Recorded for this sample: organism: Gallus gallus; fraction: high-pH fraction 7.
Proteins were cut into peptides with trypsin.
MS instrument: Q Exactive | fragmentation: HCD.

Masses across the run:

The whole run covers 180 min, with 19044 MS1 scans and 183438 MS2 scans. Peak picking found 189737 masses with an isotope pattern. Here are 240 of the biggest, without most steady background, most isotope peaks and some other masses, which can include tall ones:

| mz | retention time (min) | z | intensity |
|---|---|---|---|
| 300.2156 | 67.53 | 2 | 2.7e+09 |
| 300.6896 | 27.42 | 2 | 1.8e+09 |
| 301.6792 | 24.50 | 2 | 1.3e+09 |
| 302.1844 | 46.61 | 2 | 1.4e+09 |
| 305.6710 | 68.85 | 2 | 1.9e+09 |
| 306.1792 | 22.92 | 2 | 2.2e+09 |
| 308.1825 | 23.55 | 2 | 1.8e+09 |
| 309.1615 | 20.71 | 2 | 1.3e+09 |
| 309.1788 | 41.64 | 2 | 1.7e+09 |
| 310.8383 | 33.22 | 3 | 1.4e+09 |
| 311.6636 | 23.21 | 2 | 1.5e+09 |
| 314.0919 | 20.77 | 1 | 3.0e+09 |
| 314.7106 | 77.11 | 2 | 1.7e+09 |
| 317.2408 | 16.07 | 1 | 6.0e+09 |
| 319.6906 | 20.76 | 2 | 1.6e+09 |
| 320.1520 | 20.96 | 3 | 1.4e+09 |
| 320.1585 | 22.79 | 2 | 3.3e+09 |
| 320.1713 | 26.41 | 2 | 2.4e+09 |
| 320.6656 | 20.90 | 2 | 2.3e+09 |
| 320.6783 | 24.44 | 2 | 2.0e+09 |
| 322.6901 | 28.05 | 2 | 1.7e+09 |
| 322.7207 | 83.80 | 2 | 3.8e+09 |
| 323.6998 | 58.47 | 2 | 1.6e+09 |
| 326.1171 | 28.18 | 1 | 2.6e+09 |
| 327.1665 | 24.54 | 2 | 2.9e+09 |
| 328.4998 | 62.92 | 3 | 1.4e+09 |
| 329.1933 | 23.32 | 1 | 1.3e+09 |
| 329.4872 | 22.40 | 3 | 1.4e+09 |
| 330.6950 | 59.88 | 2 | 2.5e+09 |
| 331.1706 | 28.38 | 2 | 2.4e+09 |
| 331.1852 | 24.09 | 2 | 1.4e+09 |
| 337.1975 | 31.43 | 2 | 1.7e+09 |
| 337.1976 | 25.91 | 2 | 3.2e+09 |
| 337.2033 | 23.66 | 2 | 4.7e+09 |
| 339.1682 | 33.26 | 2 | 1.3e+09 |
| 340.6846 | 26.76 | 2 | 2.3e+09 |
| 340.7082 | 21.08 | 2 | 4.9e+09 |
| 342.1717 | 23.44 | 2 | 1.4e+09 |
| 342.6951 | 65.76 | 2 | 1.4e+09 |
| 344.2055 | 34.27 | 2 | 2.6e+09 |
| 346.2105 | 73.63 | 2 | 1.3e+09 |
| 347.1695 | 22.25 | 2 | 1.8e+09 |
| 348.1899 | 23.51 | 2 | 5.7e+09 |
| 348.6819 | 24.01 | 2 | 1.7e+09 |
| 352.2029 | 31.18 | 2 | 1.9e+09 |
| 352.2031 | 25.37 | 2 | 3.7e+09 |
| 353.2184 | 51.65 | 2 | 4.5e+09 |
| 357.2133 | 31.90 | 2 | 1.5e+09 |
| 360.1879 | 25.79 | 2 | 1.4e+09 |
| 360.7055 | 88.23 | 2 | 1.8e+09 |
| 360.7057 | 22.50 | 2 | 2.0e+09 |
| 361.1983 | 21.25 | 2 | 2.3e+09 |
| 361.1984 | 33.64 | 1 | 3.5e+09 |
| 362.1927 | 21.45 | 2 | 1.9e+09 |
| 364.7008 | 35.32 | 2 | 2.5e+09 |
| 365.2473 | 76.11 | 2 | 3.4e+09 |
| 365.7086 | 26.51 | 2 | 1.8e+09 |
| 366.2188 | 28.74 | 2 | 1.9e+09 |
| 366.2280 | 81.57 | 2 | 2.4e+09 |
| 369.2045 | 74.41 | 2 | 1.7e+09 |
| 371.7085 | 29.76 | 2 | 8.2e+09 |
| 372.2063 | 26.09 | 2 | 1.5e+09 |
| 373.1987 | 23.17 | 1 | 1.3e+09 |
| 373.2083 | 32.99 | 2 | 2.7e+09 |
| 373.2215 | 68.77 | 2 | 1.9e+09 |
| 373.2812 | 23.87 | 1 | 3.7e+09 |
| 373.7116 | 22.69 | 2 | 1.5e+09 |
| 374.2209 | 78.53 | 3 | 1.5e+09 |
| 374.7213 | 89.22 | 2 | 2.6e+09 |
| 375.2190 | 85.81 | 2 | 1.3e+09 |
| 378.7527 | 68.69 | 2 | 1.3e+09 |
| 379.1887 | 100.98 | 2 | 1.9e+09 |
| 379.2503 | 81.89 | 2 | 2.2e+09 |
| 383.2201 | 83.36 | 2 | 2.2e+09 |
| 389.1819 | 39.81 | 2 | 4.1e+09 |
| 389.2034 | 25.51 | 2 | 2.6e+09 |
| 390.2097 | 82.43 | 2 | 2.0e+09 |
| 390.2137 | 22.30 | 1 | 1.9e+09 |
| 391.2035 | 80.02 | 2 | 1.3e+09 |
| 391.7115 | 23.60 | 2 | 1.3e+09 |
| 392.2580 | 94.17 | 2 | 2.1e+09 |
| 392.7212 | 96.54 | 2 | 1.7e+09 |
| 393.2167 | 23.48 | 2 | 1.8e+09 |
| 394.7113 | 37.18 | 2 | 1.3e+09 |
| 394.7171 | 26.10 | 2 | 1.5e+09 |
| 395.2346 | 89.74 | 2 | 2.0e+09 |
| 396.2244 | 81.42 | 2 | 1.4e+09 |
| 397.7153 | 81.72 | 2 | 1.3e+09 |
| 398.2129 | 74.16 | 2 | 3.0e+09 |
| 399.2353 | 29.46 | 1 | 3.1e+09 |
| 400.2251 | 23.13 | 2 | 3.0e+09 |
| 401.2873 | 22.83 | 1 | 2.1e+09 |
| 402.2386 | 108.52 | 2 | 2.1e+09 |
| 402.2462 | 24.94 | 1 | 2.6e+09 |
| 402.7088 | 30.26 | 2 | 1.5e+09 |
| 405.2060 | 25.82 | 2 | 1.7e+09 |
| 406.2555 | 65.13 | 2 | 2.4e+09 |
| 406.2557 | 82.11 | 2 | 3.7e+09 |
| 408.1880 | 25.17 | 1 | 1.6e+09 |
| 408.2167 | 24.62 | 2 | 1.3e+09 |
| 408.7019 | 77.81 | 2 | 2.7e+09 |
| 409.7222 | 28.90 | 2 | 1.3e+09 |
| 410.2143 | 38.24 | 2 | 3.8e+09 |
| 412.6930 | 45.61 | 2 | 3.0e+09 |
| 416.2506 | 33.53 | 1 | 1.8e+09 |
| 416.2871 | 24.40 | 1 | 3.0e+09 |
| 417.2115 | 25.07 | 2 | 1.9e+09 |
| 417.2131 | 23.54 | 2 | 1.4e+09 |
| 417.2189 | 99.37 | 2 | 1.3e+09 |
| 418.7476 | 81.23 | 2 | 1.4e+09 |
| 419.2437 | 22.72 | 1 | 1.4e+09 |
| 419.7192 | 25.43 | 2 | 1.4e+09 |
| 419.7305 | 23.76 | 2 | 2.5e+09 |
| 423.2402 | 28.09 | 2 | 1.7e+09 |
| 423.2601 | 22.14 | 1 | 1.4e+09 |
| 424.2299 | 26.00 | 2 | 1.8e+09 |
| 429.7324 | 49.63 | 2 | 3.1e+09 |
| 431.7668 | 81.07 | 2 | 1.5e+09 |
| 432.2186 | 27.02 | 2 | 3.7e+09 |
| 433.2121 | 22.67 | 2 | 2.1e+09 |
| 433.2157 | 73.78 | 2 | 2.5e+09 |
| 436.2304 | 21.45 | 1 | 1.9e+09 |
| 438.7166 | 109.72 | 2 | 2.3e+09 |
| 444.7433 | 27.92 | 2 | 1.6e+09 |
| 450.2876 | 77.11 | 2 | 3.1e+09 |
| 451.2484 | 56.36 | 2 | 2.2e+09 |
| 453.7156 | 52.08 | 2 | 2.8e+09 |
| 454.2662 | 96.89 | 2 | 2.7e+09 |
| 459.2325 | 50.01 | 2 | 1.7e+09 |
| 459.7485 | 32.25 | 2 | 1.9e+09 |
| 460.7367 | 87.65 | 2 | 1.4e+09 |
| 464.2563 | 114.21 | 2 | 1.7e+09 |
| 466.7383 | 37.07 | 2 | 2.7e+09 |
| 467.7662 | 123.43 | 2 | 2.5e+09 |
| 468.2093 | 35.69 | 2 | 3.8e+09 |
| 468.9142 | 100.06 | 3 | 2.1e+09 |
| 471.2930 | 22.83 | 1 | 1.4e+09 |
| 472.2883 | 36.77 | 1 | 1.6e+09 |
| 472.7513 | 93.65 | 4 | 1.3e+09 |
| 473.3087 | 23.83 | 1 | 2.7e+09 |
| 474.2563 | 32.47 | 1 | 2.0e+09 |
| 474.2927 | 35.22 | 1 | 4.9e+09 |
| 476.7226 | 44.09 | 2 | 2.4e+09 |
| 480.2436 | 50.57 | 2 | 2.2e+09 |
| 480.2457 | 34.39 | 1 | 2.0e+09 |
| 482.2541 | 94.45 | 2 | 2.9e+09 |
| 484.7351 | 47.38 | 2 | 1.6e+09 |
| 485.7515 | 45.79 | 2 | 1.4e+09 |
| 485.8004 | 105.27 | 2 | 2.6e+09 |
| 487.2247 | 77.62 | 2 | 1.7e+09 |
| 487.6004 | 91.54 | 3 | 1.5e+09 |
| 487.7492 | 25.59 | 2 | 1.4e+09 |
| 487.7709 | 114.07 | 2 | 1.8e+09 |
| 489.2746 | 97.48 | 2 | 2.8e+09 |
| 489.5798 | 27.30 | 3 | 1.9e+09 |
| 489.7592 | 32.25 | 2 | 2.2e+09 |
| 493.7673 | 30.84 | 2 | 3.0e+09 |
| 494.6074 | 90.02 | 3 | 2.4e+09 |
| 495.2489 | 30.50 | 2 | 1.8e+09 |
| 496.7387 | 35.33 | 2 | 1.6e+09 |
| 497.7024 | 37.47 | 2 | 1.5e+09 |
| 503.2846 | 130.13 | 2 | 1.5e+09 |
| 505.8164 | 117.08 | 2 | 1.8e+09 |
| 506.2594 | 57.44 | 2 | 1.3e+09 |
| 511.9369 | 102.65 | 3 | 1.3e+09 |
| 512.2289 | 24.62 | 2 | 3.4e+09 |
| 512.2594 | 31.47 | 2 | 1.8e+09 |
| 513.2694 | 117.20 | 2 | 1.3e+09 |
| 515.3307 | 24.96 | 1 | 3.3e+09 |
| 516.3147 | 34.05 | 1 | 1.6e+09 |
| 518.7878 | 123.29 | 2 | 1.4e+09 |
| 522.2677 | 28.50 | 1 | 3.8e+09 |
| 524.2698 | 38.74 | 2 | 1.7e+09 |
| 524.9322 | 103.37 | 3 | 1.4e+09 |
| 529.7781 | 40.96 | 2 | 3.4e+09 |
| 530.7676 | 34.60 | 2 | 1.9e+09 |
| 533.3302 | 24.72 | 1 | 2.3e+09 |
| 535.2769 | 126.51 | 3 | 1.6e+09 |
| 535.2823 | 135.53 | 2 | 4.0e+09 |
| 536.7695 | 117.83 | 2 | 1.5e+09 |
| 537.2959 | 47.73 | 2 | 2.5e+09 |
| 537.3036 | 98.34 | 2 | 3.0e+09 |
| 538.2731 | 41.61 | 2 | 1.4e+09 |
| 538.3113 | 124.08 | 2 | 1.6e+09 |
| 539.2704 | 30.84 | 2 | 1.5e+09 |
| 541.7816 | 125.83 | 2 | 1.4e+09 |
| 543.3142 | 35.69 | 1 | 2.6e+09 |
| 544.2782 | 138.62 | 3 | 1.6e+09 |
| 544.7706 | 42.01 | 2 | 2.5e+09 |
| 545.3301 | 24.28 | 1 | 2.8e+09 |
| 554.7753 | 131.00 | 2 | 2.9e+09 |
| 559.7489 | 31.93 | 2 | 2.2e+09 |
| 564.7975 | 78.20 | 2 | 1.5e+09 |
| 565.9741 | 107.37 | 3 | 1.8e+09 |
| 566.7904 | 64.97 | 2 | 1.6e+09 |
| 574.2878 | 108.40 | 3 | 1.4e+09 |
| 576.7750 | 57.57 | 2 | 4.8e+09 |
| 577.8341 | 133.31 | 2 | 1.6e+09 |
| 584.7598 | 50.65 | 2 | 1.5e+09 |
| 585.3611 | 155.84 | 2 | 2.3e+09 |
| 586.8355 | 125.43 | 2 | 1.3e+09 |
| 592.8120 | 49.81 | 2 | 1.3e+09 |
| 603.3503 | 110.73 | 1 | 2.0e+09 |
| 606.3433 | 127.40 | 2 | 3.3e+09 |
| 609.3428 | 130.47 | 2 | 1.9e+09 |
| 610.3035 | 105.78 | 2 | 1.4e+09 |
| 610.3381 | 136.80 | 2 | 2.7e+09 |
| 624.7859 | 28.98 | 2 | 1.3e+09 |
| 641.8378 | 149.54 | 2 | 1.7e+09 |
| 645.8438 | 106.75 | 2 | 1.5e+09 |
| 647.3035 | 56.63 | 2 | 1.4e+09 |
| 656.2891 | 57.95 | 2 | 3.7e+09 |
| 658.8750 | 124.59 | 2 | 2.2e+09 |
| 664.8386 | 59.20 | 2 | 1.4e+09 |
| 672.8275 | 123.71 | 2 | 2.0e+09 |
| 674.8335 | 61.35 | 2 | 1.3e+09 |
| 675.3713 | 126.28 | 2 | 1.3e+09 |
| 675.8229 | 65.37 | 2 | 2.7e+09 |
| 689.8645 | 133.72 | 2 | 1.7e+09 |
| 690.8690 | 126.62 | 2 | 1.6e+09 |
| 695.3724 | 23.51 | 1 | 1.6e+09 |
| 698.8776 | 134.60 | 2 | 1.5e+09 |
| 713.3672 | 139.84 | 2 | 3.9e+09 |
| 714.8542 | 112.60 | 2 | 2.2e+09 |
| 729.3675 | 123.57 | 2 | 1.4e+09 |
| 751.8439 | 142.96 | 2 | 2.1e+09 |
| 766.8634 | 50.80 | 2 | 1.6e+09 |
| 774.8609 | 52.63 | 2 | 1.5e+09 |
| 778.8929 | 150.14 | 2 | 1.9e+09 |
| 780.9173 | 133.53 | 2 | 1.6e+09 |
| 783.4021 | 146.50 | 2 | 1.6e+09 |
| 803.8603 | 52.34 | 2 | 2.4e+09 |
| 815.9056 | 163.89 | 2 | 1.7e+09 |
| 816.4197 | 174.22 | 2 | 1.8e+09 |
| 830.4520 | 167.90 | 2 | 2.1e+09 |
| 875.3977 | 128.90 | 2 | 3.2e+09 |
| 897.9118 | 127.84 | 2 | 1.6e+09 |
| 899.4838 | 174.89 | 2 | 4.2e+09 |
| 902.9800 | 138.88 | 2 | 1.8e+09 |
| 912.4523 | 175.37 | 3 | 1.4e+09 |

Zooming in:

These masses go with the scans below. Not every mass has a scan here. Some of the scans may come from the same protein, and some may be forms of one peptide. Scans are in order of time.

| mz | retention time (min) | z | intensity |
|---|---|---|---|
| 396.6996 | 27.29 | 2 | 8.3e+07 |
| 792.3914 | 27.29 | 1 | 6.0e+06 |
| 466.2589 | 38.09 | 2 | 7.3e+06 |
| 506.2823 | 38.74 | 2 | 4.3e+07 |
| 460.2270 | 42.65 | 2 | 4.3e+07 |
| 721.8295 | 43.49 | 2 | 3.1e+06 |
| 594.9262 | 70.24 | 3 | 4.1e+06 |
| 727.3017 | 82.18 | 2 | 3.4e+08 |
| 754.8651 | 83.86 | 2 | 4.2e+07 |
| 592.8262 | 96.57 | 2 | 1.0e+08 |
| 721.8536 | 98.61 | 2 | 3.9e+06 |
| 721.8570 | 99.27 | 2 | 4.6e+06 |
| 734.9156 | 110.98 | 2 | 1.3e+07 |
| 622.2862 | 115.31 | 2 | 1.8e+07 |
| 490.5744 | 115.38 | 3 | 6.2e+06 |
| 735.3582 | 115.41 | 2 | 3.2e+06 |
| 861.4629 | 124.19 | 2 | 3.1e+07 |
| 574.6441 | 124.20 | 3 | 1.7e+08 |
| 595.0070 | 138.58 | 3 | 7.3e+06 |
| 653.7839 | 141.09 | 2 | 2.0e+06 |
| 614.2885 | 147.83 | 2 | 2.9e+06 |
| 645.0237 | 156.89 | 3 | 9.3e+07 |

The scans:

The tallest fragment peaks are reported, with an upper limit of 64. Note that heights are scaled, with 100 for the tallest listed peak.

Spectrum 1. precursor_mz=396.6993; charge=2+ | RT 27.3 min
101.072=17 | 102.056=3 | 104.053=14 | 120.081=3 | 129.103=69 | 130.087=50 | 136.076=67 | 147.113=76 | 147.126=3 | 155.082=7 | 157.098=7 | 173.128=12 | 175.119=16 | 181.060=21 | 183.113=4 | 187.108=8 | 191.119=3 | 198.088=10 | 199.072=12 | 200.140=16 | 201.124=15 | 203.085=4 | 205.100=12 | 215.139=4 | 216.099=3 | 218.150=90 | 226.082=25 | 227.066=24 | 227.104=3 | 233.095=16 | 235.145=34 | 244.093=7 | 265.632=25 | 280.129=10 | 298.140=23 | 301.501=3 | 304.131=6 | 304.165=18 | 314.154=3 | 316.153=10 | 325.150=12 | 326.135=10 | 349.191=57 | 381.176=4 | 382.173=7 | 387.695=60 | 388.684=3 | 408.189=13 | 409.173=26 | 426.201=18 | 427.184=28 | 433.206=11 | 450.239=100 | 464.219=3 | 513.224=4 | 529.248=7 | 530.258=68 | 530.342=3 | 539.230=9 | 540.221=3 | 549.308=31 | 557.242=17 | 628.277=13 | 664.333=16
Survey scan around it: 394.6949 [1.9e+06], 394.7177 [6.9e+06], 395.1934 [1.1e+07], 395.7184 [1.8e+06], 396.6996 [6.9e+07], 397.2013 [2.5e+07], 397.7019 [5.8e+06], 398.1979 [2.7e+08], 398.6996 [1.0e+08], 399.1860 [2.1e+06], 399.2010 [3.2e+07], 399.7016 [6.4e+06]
Fragment ions:
* 147.11 = y1+ +K
* 218.15 = y2+ +A
* 349.19 = y3+ +M
* 450.24 = y4+ +T
* 549.31 = y5+ +V
* 664.33 = y6+ +D
* 244.09 = b2+ +QD
* 129.10 = y1-H2O+
* 130.09 = y1-NH3+
* 200.14 = y2-H2O+
* 201.12 = y2-NH3+
* 226.08 = b2-H2O+
* 227.07 = b2-NH3+
* 325.15 = b3-H2O+
* 326.14 = b3-NH3+
* 426.20 = b4-H2O+
* 427.18 = b4-NH3+
* 557.24 = b5-H2O+
* 628.28 = b6-H2O+
* 101.07 = a1+
* 216.10 = a2+
* 387.70 = prec-H2O++
* 203.09 = MA internal
* 205.10 = TM-CO internal
* 233.10 = TM internal
* 298.14 = DVT-H2O internal
* 304.13 = TMA internal
* 316.15 = DVT internal
* 104.05 = imm M
Best hit: QDVTMAK (prob. 0.99)

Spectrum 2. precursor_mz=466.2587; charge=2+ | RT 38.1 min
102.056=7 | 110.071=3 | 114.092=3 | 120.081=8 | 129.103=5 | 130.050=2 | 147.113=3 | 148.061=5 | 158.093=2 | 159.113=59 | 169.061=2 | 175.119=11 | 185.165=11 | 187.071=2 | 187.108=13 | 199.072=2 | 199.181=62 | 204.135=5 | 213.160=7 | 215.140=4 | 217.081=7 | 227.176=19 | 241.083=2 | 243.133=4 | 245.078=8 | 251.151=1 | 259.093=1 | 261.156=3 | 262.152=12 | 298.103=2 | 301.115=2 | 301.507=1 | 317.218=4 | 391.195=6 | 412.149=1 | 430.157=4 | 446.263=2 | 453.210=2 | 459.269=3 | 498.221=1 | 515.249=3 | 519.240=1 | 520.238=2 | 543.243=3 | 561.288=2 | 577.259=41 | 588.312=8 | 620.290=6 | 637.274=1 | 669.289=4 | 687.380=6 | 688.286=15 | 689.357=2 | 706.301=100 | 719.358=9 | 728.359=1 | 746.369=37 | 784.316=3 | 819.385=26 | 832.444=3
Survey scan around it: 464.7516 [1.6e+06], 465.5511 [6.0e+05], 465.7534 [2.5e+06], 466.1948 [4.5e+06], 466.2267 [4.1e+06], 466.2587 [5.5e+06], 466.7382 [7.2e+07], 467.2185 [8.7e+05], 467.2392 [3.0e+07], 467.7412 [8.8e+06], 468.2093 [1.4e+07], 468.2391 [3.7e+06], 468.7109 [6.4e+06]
Fragment ions:
* 147.11 = y1+ +K
* 261.16 = y2+ +N
* 519.24 = y4+ +EE
* 620.29 = y5+ +T
* 719.36 = y6+ +V
* 832.44 = y7+ +L
* 213.16 = b2+ +VL
* 129.10 = y1-H2O+
* 185.17 = a2+
* 102.06 = imm E
Best hit: VLVTEENK (prob. 0.85); or another sequence or form (prob. 0.15)

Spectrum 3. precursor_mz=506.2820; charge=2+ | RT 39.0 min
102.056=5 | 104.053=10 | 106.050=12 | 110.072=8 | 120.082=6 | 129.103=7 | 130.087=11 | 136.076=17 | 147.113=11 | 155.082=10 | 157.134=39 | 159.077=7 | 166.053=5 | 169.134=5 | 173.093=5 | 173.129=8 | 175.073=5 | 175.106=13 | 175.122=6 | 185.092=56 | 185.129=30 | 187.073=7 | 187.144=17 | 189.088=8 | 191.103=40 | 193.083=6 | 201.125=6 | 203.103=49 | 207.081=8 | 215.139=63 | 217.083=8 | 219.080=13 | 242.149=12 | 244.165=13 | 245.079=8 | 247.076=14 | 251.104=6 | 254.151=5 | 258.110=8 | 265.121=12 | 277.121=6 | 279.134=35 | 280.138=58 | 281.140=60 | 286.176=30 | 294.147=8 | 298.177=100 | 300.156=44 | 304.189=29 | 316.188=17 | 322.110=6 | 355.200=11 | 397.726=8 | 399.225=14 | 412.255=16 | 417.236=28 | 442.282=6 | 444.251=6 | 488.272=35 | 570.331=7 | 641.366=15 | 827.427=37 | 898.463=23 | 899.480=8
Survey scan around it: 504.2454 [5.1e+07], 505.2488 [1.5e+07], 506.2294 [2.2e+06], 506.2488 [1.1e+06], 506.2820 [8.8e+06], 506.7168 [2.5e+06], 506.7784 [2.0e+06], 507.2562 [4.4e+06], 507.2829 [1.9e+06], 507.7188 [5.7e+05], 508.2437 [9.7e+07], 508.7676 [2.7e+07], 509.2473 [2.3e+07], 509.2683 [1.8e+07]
Fragment ions: no ion series assigned
Best hit: no peptide assigned

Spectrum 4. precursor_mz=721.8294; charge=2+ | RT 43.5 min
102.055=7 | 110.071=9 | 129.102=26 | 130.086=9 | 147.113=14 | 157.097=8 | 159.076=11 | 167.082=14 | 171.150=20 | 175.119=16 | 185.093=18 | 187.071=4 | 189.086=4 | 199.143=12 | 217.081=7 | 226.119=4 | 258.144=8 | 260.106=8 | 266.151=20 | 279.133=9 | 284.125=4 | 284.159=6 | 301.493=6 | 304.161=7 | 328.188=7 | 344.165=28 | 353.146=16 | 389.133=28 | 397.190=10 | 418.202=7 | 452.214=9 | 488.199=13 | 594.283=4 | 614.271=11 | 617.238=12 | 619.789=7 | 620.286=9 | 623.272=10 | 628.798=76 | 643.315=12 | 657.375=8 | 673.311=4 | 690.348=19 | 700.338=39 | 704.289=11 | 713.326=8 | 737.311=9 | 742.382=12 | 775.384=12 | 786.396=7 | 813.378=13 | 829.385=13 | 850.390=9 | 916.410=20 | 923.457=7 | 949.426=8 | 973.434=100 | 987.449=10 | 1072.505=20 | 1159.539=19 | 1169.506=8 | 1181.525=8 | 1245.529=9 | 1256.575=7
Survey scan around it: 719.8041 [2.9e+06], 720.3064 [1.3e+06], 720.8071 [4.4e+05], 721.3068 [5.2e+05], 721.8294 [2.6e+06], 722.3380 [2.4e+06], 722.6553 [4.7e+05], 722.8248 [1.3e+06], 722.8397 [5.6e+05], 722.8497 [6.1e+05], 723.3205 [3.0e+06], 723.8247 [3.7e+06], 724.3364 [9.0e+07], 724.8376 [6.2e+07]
Fragment ions:
* 175.12 = y1+ +R
* 304.16 = y2+ +E
* 418.20 = y4+ +GG
* 643.32 = y6+ +PQ
* 700.34 = y7+ +G
* 829.39 = y8+ +E
* 916.41 = y9+ +S
* 973.43 = y10+ +G
* 1072.51 = y11+ +V
* 1159.54 = y12+ +S
* 1256.58 = y13+ +P
* 628.80 = y13++
* 187.07 = b2+ +DA
* 284.13 = b3+ +P
* 614.27 = b7+
* 619.79 = y13-H2O++
* 620.29 = y13-NH3++
* 353.15 = b4-H2O+
* 452.21 = b5-H2O+
* 159.08 = a2+
* 713.33 = prec-NH3++
* 129.10 = VG-CO internal
* 157.10 = VG internal
* 167.08 = PS-H2O internal
* 185.09 = PS internal
* 189.09 = SE-CO internal
* 217.08 = SE internal
* 226.12 = PQ internal
* 266.15 = PSV-H2O internal
* 284.16 = PSV internal
* 102.06 = imm E
Best hit: DAPSVGSEGPQGGER (prob. 0.99)

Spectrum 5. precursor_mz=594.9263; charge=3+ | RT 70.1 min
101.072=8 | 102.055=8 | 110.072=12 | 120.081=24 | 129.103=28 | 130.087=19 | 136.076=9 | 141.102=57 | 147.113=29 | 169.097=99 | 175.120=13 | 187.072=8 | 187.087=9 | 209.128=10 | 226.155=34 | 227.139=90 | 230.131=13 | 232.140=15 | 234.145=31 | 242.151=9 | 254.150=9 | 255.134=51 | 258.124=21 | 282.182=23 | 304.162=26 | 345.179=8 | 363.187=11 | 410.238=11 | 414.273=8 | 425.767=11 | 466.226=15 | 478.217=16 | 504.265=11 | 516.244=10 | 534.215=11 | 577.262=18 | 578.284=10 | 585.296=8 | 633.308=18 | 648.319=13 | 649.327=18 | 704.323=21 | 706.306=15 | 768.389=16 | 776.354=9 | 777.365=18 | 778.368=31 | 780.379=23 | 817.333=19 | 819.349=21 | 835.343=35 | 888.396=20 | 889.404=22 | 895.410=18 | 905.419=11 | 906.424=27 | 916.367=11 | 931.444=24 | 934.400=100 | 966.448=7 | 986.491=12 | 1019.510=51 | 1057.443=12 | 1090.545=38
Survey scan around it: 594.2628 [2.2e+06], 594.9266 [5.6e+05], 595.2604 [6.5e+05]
Fragment ions:
* 147.11 = y1+ +K
* 504.27 = y4+ +DLE
* 633.31 = y5+ +E
* 780.38 = y6+ +F
* 895.41 = y7+ +D
* 966.45 = y8+ +A
* 516.24 = b5+
* 817.33 = b8+ +EGD
* 129.10 = y1-H2O+
* 130.09 = y1-NH3+
* 102.06 = imm E
* 120.08 = imm F
Best hit: GSK[+57.0215]GEEGDADFEDLEK (prob. 0.30); or [+57.0215]-GSKGEEGDADFEDLEK (prob. 0.05); or another sequence or form (prob. 0.65)

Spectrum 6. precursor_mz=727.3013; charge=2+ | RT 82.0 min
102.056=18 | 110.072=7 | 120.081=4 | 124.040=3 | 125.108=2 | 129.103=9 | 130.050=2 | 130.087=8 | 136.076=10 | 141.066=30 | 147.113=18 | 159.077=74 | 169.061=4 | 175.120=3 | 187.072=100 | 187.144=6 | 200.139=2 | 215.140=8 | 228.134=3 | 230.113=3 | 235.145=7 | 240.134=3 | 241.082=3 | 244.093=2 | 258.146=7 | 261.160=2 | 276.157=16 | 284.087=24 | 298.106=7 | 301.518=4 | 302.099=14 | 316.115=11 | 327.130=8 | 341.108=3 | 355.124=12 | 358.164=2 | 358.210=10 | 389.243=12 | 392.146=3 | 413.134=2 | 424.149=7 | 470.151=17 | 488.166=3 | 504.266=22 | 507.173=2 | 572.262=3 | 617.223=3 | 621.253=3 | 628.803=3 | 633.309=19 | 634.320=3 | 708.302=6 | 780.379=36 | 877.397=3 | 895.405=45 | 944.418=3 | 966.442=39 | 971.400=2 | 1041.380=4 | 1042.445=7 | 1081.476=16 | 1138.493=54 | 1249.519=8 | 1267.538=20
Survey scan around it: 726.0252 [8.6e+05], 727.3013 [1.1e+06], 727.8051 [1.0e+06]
Fragment ions:
* 147.11 = y1+ +K
* 276.16 = y2+ +E
* 389.24 = y3+ +L
* 504.27 = y4+ +D
* 633.31 = y5+ +E
* 780.38 = y6+ +F
* 895.41 = y7+ +D
* 966.44 = y8+ +A
* 1081.48 = y9+ +D
* 1138.49 = y10+ +G
* 1267.54 = y11+ +E
* 187.07 = b2+ +GE
* 316.12 = b3+ +E
* 488.17 = b5+ +GD
* 129.10 = y1-H2O+
* 130.09 = y1-NH3+
* 258.15 = y2-H2O+
* 877.40 = y7-H2O+
* 1249.52 = y11-H2O+
* 169.06 = b2-H2O+
* 298.11 = b3-H2O+
* 355.12 = b4-H2O+
* 470.15 = b5-H2O+
* 159.08 = a2+
* 244.09 = GDA internal
* 284.09 = EGD-H2O internal
* 302.10 = EGD internal
* 358.16 = EDL internal
* 392.15 = DFE internal
* 507.17 = DFED internal
* 102.06 = imm E
* 120.08 = imm F
Best hit: GEEGDADFEDLEK (prob. 0.99)

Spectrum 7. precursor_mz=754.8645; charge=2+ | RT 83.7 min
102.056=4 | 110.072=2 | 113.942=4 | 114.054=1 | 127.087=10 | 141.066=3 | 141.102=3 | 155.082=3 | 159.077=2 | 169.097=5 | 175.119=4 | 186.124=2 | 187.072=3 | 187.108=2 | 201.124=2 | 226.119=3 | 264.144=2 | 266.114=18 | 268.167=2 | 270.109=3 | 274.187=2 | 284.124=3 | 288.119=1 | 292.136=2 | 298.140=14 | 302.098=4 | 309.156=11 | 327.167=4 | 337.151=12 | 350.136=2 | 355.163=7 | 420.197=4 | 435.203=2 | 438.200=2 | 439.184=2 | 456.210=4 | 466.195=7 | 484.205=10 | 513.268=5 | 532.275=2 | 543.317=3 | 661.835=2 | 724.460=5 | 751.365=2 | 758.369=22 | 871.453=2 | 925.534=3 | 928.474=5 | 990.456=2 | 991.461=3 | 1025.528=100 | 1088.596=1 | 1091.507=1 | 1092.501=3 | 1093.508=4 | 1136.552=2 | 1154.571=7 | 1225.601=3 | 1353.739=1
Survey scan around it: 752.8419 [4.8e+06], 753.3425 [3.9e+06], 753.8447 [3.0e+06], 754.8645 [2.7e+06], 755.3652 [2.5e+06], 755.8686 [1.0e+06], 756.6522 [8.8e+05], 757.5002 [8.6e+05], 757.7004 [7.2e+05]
Fragment ions:
* 175.12 = y1+ +R
* 274.19 = y2+ +V
* 532.28 = y4+ +EE
* 758.37 = y6+ +PE
* 871.45 = y7+ +L
* 928.47 = y8+ +G
* 1025.53 = y9+ +P
* 513.27 = y9++
* 1154.57 = y10+ +E
* 1225.60 = y11+ +A
* 661.84 = y12++ +P
* 187.07 = b2+ +EG
* 284.12 = b3+ +P
* 355.16 = b4+ +A
* 484.21 = b5+ +E
* 751.37 = b8+ +PGL
* 1136.55 = y10-H2O+
* 266.11 = b3-H2O+
* 337.15 = b4-H2O+
* 466.20 = b5-H2O+
* 102.06 = a1+
* 159.08 = a2+
* 327.17 = a4+
* 456.21 = a5+
* 127.09 = GP-CO internal
* 141.10 = PA-CO internal
* 155.08 = GP internal
* 169.10 = PA internal
* 226.12 = GPA internal
* 268.17 = PGL internal
* 298.14 = PAE internal
Best hit: EGPAEPGLPEEEVR (prob. 0.99)

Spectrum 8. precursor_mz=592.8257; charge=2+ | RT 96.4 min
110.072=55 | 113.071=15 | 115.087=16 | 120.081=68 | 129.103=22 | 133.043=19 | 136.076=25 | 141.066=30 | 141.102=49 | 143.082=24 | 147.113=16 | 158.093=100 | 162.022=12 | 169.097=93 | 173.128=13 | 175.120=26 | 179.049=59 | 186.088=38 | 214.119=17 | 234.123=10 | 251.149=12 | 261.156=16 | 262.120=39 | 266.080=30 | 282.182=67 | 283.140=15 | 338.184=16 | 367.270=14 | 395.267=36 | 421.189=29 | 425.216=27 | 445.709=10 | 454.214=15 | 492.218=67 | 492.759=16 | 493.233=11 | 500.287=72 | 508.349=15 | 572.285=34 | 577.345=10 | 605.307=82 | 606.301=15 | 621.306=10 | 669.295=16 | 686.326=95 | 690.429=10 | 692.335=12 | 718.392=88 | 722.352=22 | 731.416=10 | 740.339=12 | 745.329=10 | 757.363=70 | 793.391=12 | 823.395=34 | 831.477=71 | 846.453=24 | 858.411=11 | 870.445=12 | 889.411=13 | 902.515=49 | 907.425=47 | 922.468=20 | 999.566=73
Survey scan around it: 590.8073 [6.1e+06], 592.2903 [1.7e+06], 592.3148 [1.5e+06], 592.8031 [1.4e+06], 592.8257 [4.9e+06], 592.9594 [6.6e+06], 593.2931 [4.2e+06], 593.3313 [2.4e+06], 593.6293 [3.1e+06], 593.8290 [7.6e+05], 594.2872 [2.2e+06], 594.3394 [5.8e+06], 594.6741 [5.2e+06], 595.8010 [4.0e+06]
Fragment ions:
* 147.11 = y1+ +K
* 261.16 = y2+ +N
* 421.19 = y3+ +C[+57.0215]
* 605.31 = y5+ +IA
* 718.39 = y6+ +L
* 831.48 = y7+ +L
* 902.52 = y8+ +A
* 999.57 = y9+ +P
* 500.29 = y9++
* 186.09 = b2+ +NA
* 283.14 = b3+ +P
* 129.10 = y1-H2O+
* 158.09 = a2+
* 282.18 = PAL internal
* 395.27 = PALL internal
* 508.35 = PALLI internal
* 133.04 = imm C(cam)
Best hit: NAPALLIAC[+57.0215]NK (prob. 0.99)
Looks chimeric with: FNVTTVDMTR/2 at m/z 592.29, with y1+ 175.12, b2+ 262.12, y5+ 621.31, y6+ 722.35, y7+ 823.40, y8+ 922.47

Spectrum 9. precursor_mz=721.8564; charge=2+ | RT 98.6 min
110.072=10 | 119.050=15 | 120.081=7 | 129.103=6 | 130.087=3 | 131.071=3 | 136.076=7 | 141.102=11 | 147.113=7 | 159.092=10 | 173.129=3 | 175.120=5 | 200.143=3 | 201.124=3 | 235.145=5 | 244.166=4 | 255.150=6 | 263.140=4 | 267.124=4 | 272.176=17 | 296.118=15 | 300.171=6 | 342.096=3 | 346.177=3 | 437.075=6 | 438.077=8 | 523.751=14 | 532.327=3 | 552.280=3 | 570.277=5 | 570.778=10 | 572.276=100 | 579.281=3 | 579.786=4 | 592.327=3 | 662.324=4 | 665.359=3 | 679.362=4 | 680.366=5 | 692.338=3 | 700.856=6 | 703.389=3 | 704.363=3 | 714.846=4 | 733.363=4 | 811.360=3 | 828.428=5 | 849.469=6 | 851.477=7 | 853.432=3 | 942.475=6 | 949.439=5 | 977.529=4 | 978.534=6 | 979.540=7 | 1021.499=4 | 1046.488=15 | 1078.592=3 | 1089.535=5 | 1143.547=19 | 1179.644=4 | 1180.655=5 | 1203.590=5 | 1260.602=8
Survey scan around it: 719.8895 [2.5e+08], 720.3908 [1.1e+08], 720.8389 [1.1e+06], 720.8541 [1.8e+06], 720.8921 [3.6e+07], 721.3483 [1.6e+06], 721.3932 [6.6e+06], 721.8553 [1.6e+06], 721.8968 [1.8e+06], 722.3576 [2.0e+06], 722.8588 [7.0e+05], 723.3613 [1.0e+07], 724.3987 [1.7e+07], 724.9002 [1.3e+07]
Fragment ions:
* 147.11 = y1+ +K
* 662.32 = y6+
* 733.36 = y7+ +A
* 949.44 = y9+ +SE
* 1046.49 = y10+ +P
* 523.75 = y10++
* 1143.55 = y11+ +P
* 572.28 = y11++
* 300.17 = b2+ +WL
* 129.10 = y1-H2O+
* 130.09 = y1-NH3+
* 692.34 = b6-H2O+
* 272.18 = a2+
* 159.09 = imm W
Best hit: WLPPSEAGSQGWK (prob. 0.99)

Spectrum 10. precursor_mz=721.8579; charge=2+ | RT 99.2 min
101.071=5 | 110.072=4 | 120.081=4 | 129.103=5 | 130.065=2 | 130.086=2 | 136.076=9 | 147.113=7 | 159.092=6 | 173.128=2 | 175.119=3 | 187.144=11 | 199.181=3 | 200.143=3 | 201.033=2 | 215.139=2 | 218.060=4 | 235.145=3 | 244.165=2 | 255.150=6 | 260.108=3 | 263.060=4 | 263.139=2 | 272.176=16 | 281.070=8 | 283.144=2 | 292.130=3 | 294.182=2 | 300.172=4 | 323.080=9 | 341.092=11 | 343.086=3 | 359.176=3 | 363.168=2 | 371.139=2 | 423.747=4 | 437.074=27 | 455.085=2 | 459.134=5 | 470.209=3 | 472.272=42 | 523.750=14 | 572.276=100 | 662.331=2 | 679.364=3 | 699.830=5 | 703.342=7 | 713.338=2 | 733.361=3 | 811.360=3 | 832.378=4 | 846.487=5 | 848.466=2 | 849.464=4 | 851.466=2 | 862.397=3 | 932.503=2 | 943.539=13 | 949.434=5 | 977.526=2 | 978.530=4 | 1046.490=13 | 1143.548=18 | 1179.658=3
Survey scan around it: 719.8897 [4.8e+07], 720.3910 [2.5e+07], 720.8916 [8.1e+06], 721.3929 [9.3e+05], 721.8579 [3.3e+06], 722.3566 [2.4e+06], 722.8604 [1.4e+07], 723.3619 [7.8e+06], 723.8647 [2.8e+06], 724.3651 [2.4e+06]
Same precursor as scan 9. The peaks in common include scan 9's y1+, y6+, y7+, y9+, y10+, y10++, y11+ and y11++.
Fragment ions:
* 147.11 = y1+ +K
* 662.33 = y6+
* 733.36 = y7+ +A
* 862.40 = y8+ +E
* 949.43 = y9+ +S
* 1046.49 = y10+ +P
* 523.75 = y10++
* 1143.55 = y11+ +P
* 572.28 = y11++
* 300.17 = b2+ +WL
* 129.10 = y1-H2O+
* 130.09 = y1-NH3+
* 272.18 = a2+
* 713.34 = prec-NH3++
* 101.07 = imm Q
* 159.09 = imm W
Best hit: WLPPSEAGSQGWK (prob. 0.99)

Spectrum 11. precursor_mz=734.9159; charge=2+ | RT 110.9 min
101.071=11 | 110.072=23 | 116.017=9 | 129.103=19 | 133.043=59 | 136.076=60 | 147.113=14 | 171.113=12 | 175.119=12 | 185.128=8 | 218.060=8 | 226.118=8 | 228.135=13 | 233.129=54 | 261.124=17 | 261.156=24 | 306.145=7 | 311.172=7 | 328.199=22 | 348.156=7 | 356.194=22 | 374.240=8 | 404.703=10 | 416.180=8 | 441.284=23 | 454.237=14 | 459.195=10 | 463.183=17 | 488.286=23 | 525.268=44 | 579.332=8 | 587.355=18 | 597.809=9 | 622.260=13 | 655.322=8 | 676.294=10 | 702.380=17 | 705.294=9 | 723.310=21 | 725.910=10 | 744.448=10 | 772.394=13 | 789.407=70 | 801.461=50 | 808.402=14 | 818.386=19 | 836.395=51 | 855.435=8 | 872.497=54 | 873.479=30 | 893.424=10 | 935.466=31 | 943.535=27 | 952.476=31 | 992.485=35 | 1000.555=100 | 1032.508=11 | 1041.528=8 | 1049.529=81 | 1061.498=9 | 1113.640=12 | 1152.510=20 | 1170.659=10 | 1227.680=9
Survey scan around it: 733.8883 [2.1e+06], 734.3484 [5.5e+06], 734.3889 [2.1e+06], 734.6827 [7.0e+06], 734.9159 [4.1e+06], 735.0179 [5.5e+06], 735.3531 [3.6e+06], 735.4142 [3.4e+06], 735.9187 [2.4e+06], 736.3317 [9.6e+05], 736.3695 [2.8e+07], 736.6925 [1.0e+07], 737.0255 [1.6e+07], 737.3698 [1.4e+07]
Fragment ions:
* 175.12 = y1+ +R
* 801.46 = y8+
* 872.50 = y9+ +A
* 943.54 = y10+ +A
* 1000.56 = y11+ +G
* 1113.64 = y12+ +L
* 1170.66 = y13+ +G
* 1227.68 = y14+ +G
* 171.11 = b2+ +LG
* 356.19 = b5+ +AGG
* 328.20 = y3-NH3+
* 579.33 = b8-H2O+
* 725.91 = prec-H2O++
* 228.14 = GGL internal
* 101.07 = imm Q
Best hit: LGAGGLGAAGSIQAAVR (prob. 0.99)
Looks chimeric with: YGTHYTLVGC[+57.0215]PYSDVNLNK/3 at m/z 734.35, with y1+ 147.11, y2+ 261.16, y3+ 374.24, y4+ 488.29, y5+ 587.36, b5+ 622.26, y6+ 702.38, b6+ 723.31, y7+ 789.41, b7+ 836.40, b8+ 935.47, y8+ 952.48, b9+ 992.49, y9+ 1049.53, b10+ 1152.51

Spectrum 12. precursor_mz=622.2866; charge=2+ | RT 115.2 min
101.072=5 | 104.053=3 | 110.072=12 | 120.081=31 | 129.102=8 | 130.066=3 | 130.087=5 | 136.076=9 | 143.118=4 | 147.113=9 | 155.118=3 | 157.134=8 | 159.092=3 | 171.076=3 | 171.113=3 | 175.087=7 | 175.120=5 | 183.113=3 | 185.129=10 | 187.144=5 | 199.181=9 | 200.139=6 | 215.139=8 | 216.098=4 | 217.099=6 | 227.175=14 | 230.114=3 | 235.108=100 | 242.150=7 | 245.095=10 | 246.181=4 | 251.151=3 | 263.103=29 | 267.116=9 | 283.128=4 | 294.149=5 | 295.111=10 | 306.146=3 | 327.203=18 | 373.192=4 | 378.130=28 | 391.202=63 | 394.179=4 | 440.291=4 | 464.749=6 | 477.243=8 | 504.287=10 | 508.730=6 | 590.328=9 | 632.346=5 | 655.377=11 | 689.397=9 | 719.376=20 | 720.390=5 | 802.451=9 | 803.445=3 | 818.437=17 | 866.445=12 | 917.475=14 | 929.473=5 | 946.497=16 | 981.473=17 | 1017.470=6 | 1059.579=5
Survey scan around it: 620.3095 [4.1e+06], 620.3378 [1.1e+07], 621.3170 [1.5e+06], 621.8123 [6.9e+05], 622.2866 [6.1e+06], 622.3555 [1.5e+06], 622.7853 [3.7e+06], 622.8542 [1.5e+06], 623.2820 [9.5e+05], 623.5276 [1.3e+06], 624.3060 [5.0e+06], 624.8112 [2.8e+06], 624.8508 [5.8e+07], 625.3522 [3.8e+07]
Fragment ions:
* 147.11 = y1+ +K
* 294.15 = y2+ +M[+15.9949]
* 391.20 = y3+ +P
* 504.29 = y4+ +L
* 632.35 = y5+ +Q
* 719.38 = y6+ +S
* 866.45 = y7+ +F
* 981.47 = y8+ +D
* 263.10 = b2+ +DF
* 378.13 = b3+ +D
* 129.10 = y1-H2O+
* 130.09 = y1-NH3+
* 327.20 = y3-CH4SO+
* 373.19 = y3-H2O+
* 440.29 = y4-CH4SO+
* 655.38 = y6-CH4SO+
* 802.45 = y7-CH4SO+
* 917.48 = y8-CH4SO+
* 245.10 = b2-H2O+
* 235.11 = a2+
* 216.10 = SQ internal
* 242.15 = QL internal
* 101.07 = imm Q
* 104.05 = imm M
* 120.08 = imm F
Best hit: DFDFSQLPM[+15.9949]K (prob. 0.99)

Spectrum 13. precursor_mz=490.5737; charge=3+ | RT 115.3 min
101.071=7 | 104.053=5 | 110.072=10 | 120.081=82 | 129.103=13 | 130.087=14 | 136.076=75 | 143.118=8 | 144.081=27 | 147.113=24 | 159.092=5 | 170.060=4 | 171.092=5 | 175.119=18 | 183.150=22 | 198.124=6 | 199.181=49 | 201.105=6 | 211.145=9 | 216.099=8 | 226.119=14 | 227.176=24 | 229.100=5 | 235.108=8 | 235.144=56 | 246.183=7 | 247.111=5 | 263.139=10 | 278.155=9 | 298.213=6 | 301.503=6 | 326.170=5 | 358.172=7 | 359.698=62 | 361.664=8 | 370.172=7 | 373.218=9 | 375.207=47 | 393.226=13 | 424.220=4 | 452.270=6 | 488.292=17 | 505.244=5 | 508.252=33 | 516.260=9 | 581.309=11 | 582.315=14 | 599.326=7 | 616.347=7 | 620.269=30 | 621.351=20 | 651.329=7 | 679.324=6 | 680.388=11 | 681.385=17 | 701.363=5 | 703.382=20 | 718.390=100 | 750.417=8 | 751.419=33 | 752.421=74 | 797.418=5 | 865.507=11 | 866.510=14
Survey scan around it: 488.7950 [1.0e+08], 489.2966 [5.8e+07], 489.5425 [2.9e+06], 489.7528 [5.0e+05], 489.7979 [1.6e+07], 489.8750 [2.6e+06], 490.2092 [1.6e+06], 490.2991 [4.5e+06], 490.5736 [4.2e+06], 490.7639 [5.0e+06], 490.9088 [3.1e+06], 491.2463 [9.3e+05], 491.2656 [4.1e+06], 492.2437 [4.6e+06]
Fragment ions:
* 147.11 = y1+ +K
* 278.16 = y2+ +M
* 375.21 = y3+ +P
* 488.29 = y4+ +L
* 616.35 = y5+ +Q
* 703.38 = y6+ +S
* 358.17 = b3+ +GK[+57.0215]D
* 505.24 = b4+ +F
* 620.27 = b5+ +D
* 129.10 = y1-H2O+
* 130.09 = y1-NH3+
* 599.33 = y5-NH3+
* 226.12 = b2-NH3+
* 101.07 = imm Q
* 104.05 = imm M
* 120.08 = imm F
Best hit: GK[+57.0215]DFDFSQLPMK (prob. 0.60); or [+57.0215]-GKDFDFSQLPMK (prob. 0.15); or another sequence or form (prob. 0.25)

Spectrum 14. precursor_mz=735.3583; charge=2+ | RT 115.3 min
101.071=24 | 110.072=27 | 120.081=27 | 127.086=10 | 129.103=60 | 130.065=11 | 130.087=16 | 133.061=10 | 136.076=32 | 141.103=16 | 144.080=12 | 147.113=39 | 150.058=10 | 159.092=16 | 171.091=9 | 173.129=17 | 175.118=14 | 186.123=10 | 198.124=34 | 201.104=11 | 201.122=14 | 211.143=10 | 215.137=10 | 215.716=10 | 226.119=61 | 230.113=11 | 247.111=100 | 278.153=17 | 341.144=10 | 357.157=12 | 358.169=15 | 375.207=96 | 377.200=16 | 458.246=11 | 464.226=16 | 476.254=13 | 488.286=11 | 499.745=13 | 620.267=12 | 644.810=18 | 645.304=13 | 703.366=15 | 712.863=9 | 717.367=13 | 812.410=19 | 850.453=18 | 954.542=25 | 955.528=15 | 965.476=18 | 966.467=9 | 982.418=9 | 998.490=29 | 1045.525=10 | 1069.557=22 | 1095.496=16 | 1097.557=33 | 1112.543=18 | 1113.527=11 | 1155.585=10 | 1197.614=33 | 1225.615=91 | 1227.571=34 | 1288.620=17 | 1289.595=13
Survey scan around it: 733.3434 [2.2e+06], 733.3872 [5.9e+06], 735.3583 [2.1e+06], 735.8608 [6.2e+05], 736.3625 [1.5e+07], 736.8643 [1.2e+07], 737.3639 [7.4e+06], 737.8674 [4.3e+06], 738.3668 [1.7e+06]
Fragment ions:
* 147.11 = y1+ +K
* 278.15 = y2+ +M
* 375.21 = y3+ +P
* 488.29 = y4+ +L
* 850.45 = y7+ +FSQ
* 965.48 = y8+ +D
* 1112.54 = y9+ +F
* 1227.57 = y10+ +D
* 358.17 = b3+ +GK[+57.0215]D
* 620.27 = b5+ +FD
* 982.42 = b8+ +FSQ
* 1095.50 = b9+ +L
* 129.10 = y1-H2O+
* 130.09 = y1-NH3+
* 226.12 = b2-NH3+
* 341.14 = b3-NH3+
* 101.07 = imm Q
* 120.08 = imm F
Best hit: GK[+57.0215]DFDFSQLPMK (prob. 0.50); or [+57.0215]-GKDFDFSQLPMK (prob. 0.20); or another sequence or form (prob. 0.30)

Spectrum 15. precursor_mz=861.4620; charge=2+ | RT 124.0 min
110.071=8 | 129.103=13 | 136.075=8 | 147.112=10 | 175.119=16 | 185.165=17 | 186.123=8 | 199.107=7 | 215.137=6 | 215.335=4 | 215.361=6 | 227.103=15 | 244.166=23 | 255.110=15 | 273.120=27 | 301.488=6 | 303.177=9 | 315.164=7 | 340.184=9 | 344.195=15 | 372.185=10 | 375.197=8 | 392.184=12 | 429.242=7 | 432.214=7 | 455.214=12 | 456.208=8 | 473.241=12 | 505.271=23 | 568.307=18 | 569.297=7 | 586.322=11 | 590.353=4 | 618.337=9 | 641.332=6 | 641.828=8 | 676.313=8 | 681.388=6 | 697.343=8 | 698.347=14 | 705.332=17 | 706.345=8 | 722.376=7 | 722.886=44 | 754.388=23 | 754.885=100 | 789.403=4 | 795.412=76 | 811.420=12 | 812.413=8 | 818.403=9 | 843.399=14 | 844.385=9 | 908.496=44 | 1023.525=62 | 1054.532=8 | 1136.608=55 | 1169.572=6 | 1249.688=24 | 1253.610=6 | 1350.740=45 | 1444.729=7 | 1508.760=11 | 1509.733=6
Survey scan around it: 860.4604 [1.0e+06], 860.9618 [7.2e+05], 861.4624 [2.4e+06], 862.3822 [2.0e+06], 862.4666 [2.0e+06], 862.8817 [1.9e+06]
Fragment ions:
* 175.12 = y1+ +R
* 641.33 = y5+
* 698.35 = y6+ +G
* 795.41 = y7+ +P
* 908.50 = y8+ +L
* 1023.53 = y9+ +D
* 1136.61 = y10+ +I
* 1249.69 = y11+ +L
* 1350.74 = y12+ +T
* 273.12 = b3+ +GTN
* 372.19 = b4+ +V
* 473.24 = b5+ +T
* 586.32 = b6+ +L
* 255.11 = b3-H2O+
* 456.21 = b5-NH3+
* 568.31 = b6-H2O+
* 569.30 = b6-NH3+
* 681.39 = b7-H2O+
* 344.20 = a4+
* 215.14 = TL internal
* 315.16 = TNV internal
* 110.07 = imm H
Best hit: GTNVTLIDLPGHESLR (prob. 0.99)

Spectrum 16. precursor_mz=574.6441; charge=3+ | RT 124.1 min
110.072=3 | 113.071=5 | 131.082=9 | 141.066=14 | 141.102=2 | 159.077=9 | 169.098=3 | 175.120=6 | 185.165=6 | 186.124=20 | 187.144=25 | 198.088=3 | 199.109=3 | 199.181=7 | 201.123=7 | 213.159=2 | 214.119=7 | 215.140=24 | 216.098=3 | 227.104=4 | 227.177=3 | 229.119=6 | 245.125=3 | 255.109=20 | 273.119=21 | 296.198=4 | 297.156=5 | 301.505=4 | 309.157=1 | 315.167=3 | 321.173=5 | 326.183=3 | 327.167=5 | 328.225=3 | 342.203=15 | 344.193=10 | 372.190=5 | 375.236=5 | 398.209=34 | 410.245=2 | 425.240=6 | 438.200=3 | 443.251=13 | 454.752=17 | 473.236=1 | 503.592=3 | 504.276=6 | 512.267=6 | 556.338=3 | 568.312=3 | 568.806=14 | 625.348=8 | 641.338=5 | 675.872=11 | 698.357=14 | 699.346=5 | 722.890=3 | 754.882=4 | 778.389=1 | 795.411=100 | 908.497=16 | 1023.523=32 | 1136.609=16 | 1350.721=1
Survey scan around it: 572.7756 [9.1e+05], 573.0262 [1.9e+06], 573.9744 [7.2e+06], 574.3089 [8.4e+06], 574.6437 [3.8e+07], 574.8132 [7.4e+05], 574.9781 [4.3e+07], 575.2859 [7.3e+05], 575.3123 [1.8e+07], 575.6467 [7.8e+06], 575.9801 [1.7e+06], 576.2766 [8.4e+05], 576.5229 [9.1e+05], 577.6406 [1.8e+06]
The same neutral mass as scan 15, at another charge and at about the same time. Shared peaks include that scan's b5+, y1+, y5+, y6+, y7+, y8+, y9+ and y10+.
Fragment ions:
* 175.12 = y1+ +R
* 375.24 = y3+ +SL
* 504.28 = y4+ +E
* 641.34 = y5+ +H
* 321.17 = y5++
* 698.36 = y6+ +G
* 795.41 = y7+ +P
* 398.21 = y7++
* 908.50 = y8+ +L
* 454.75 = y8++
* 1023.52 = y9+ +D
* 512.27 = y9++
* 1136.61 = y10+ +I
* 568.81 = y10++
* 625.35 = y11++ +L
* 675.87 = y12++ +T
* 159.08 = b2+ +GT
* 273.12 = b3+ +N
* 372.19 = b4+ +V
* 473.24 = b5+ +T
* 778.39 = y7-NH3+
* 141.07 = b2-H2O+
* 255.11 = b3-H2O+
* 568.31 = b6-H2O+
* 131.08 = a2+
* 245.13 = a3+
* 344.19 = a4+
* 186.12 = NV-CO internal
* 187.14 = TL-CO internal
* 198.09 = TN-H2O internal
* 199.18 = LI-CO internal
* 201.12 = VT internal
* 214.12 = NV internal
* 215.14 = TL internal
* 216.10 = TN internal
* 227.18 = LI internal
* 229.12 = ID internal
* 297.16 = TNV-H2O internal
* 315.17 = TNV internal
* 328.23 = TLI internal
* 342.20 = LID internal
* 443.25 = TLID internal
* 110.07 = imm H
Best hit: GTNVTLIDLPGHESLR (prob. 0.99)

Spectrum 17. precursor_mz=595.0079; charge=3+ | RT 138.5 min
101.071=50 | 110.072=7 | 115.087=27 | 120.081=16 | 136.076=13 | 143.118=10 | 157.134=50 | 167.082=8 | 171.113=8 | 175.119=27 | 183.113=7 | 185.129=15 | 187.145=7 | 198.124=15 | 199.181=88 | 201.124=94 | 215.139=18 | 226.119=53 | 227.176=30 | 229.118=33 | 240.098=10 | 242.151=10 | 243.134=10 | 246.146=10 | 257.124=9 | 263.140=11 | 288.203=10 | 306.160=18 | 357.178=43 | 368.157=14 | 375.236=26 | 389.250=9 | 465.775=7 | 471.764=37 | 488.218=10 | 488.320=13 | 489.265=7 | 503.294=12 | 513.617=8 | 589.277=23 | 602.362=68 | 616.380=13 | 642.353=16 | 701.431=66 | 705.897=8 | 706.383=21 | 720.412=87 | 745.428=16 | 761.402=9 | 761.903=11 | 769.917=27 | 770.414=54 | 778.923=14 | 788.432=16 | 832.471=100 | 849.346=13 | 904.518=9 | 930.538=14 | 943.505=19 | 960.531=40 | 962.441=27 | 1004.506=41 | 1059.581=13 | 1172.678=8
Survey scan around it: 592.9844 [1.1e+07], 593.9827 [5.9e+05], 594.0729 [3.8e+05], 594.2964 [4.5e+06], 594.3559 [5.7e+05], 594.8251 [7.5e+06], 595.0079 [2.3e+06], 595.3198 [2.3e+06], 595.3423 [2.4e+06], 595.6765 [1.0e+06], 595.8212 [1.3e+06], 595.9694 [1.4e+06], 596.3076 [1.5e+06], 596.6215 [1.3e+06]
Fragment ions:
* 175.12 = y1+ +R
* 288.20 = y2+ +L
* 389.25 = y3+ +T
* 503.29 = y4+ +N
* 616.38 = y5+ +L
* 745.43 = y6+ +E
* 930.54 = y7+ +K[+57.0215]
* 465.78 = y7++
* 1059.58 = y8+ +E
* 1172.68 = y9+ +L
* 778.92 = y12++ +QQQ
* 227.18 = b2+ +LI
* 642.35 = y10-NH3++
* 705.90 = y11-H2O++
* 706.38 = y11-NH3++
* 769.92 = y12-H2O++
* 770.41 = y12-NH3++
* 199.18 = a2+
* 357.18 = ELN internal
* 101.07 = imm Q
Best hit: LIQQQLEK[+57.0215]ELNTLR (prob. 0.90)

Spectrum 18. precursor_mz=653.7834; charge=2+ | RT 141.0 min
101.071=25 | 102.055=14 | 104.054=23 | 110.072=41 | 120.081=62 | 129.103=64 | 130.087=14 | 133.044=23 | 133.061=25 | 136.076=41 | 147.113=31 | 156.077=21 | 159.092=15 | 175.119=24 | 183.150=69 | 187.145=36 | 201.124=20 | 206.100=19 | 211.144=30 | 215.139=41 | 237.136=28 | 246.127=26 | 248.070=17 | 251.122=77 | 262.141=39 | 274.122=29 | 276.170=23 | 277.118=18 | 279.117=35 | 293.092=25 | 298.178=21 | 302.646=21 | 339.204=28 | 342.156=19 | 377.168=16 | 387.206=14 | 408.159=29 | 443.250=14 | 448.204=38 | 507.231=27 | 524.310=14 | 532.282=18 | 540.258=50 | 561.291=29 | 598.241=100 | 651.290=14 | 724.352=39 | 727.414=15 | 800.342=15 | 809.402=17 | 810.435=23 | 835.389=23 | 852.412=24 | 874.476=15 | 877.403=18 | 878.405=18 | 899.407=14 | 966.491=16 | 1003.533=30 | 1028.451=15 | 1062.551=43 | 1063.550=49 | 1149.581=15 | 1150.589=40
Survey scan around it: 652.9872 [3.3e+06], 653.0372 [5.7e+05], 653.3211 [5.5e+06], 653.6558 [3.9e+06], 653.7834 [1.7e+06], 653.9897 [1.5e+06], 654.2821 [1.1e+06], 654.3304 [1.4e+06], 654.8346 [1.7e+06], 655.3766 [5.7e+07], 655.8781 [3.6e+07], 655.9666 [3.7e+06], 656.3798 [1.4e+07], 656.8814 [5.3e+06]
Fragment ions: no ion series assigned
Best hit: unknown

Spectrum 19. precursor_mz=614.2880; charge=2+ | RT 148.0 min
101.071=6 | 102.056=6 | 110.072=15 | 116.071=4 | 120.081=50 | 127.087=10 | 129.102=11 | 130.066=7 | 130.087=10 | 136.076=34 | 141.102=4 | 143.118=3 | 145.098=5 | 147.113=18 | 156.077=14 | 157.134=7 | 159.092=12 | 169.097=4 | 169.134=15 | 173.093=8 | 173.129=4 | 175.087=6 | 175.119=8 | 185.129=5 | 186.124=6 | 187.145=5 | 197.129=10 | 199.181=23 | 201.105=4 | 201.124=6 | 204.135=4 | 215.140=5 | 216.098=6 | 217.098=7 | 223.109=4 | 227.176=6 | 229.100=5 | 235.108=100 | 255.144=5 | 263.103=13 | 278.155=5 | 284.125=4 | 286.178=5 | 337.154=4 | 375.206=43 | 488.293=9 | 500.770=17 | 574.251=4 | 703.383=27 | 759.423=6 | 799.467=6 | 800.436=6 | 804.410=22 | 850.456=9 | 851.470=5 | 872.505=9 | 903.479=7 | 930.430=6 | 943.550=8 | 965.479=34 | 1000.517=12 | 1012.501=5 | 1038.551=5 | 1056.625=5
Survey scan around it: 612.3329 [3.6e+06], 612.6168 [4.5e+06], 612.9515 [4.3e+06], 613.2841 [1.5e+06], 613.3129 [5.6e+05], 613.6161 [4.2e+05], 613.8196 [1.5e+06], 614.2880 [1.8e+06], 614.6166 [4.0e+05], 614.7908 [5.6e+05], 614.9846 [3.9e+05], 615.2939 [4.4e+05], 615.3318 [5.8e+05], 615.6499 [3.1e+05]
Compared with scan 12, the neutral mass is about 16.00 Da lighter. Shared peaks include that scan's b2+ and y1+. Shifted by that mass: scan 12's y2+ to 278.16, y3+ to 375.21, y4+ to 488.29, y6+ to 703.38, y7+ to 850.46.
Fragment ions:
* 147.11 = y1+ +K
* 278.16 = y2+ +M
* 375.21 = y3+ +P
* 488.29 = y4+ +L
* 703.38 = y6+ +SQ
* 850.46 = y7+ +F
* 965.48 = y8+ +D
* 263.10 = b2+ +DF
* 129.10 = y1-H2O+
* 130.09 = y1-NH3+
* 235.11 = a2+
* 201.11 = PM-CO internal
* 216.10 = SQ internal
* 229.10 = PM internal
* 101.07 = imm Q
* 120.08 = imm F
Best hit: DFDFSQLPMK (prob. 0.99)

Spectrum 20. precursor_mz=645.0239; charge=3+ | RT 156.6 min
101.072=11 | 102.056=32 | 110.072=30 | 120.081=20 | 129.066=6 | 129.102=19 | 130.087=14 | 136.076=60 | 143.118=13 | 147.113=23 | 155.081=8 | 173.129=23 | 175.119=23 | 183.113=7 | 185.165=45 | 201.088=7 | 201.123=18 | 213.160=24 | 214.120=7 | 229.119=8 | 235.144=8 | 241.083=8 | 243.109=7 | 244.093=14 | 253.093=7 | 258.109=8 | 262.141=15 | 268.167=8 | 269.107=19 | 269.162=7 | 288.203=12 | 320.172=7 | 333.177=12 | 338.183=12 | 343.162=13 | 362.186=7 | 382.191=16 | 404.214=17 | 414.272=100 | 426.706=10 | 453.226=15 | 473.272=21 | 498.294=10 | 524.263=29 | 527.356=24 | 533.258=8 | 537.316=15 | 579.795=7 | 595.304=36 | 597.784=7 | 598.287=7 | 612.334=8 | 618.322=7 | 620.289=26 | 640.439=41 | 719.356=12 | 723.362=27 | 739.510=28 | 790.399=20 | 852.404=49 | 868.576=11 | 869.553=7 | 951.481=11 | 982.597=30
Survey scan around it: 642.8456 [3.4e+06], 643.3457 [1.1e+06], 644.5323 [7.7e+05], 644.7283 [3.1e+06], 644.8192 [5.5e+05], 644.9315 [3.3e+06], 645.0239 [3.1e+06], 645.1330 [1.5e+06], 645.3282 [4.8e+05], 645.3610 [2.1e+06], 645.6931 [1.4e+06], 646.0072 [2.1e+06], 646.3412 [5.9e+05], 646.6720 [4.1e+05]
Fragment ions: no ion series assigned
Best hit: unidentified

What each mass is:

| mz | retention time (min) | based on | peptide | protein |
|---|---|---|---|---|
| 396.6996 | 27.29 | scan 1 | QDVTMAK | Signal recognition particle receptor subunit beta (Q5ZJA5) |
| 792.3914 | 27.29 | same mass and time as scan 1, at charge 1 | QDVTMAK | Signal recognition particle receptor subunit beta (Q5ZJA5) |
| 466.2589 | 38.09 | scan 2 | VLVTEENK | HECT-type E3 ubiquitin transferase (A0A8V0X7N6) |
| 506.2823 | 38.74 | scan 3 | unlabelled | - |
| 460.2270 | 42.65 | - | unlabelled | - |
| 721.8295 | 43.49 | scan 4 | DAPSVGSEGPQGGER | HECT-type E3 ubiquitin transferase (A0A8V0X7N6) |
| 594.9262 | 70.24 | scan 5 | GSK[+57.0215]GEEGDADFEDLEK (only a guess) | Signal recognition particle receptor subunit beta (Q5ZJA5), if the peptide is right |
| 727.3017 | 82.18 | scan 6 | GEEGDADFEDLEK | Signal recognition particle receptor subunit beta (Q5ZJA5) |
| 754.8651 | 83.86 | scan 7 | EGPAEPGLPEEEVR | RBPMS |
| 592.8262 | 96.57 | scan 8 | NAPALLIAC[+57.0215]NK | Signal recognition particle receptor subunit beta (Q5ZJA5) |
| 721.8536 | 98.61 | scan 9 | WLPPSEAGSQGWK | RBPMS |
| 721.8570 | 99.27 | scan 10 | WLPPSEAGSQGWK | RBPMS |
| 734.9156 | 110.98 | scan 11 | LGAGGLGAAGSIQAAVR | HECT-type E3 ubiquitin transferase (A0A8V0X7N6) |
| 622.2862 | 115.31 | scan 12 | DFDFSQLPM[+15.9949]K | Signal recognition particle receptor subunit beta (Q5ZJA5) |
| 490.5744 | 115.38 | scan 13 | GK[+57.0215]DFDFSQLPMK (uncertain) | Signal recognition particle receptor subunit beta (Q5ZJA5), if the peptide is right |
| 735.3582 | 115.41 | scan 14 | GK[+57.0215]DFDFSQLPMK (uncertain) | Signal recognition particle receptor subunit beta (Q5ZJA5), if the peptide is right |
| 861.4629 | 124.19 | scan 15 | GTNVTLIDLPGHESLR | Signal recognition particle receptor subunit beta (Q5ZJA5) |
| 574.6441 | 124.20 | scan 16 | GTNVTLIDLPGHESLR | Signal recognition particle receptor subunit beta (Q5ZJA5) |
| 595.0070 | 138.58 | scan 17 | LIQQQLEK[+57.0215]ELNTLR | Signal recognition particle receptor subunit beta (Q5ZJA5) |
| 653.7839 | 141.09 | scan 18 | unlabelled | - |
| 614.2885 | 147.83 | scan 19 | DFDFSQLPMK | Signal recognition particle receptor subunit beta (Q5ZJA5) |
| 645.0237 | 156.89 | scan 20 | unlabelled | - |

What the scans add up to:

- Scans 1, 6, 8, 12, 15, 16, 17 and 19: 6 peptides of Signal recognition particle receptor subunit beta (RCJMB04_19k4, Q5ZJA5). These scans cover residues 96-111, 157-174, 178-191, 218-227 and 240-252 of its 258 residues. Scans 5, 13 and 14 may belong here too.
- Scans 2, 4 and 11: 3 peptides of HECT-type E3 ubiquitin transferase (LOC100859273, A0A8V0X7N6). These scans cover residues 41-57, 112-126 and 486-493 of its 664 residues.
- Scans 7, 9 and 10: 2 peptides of RNA binding protein, mRNA processing factor (RBPMS, A0A8V0Y0P3). These scans cover residues 9-22 and 177-189 of its 194 residues.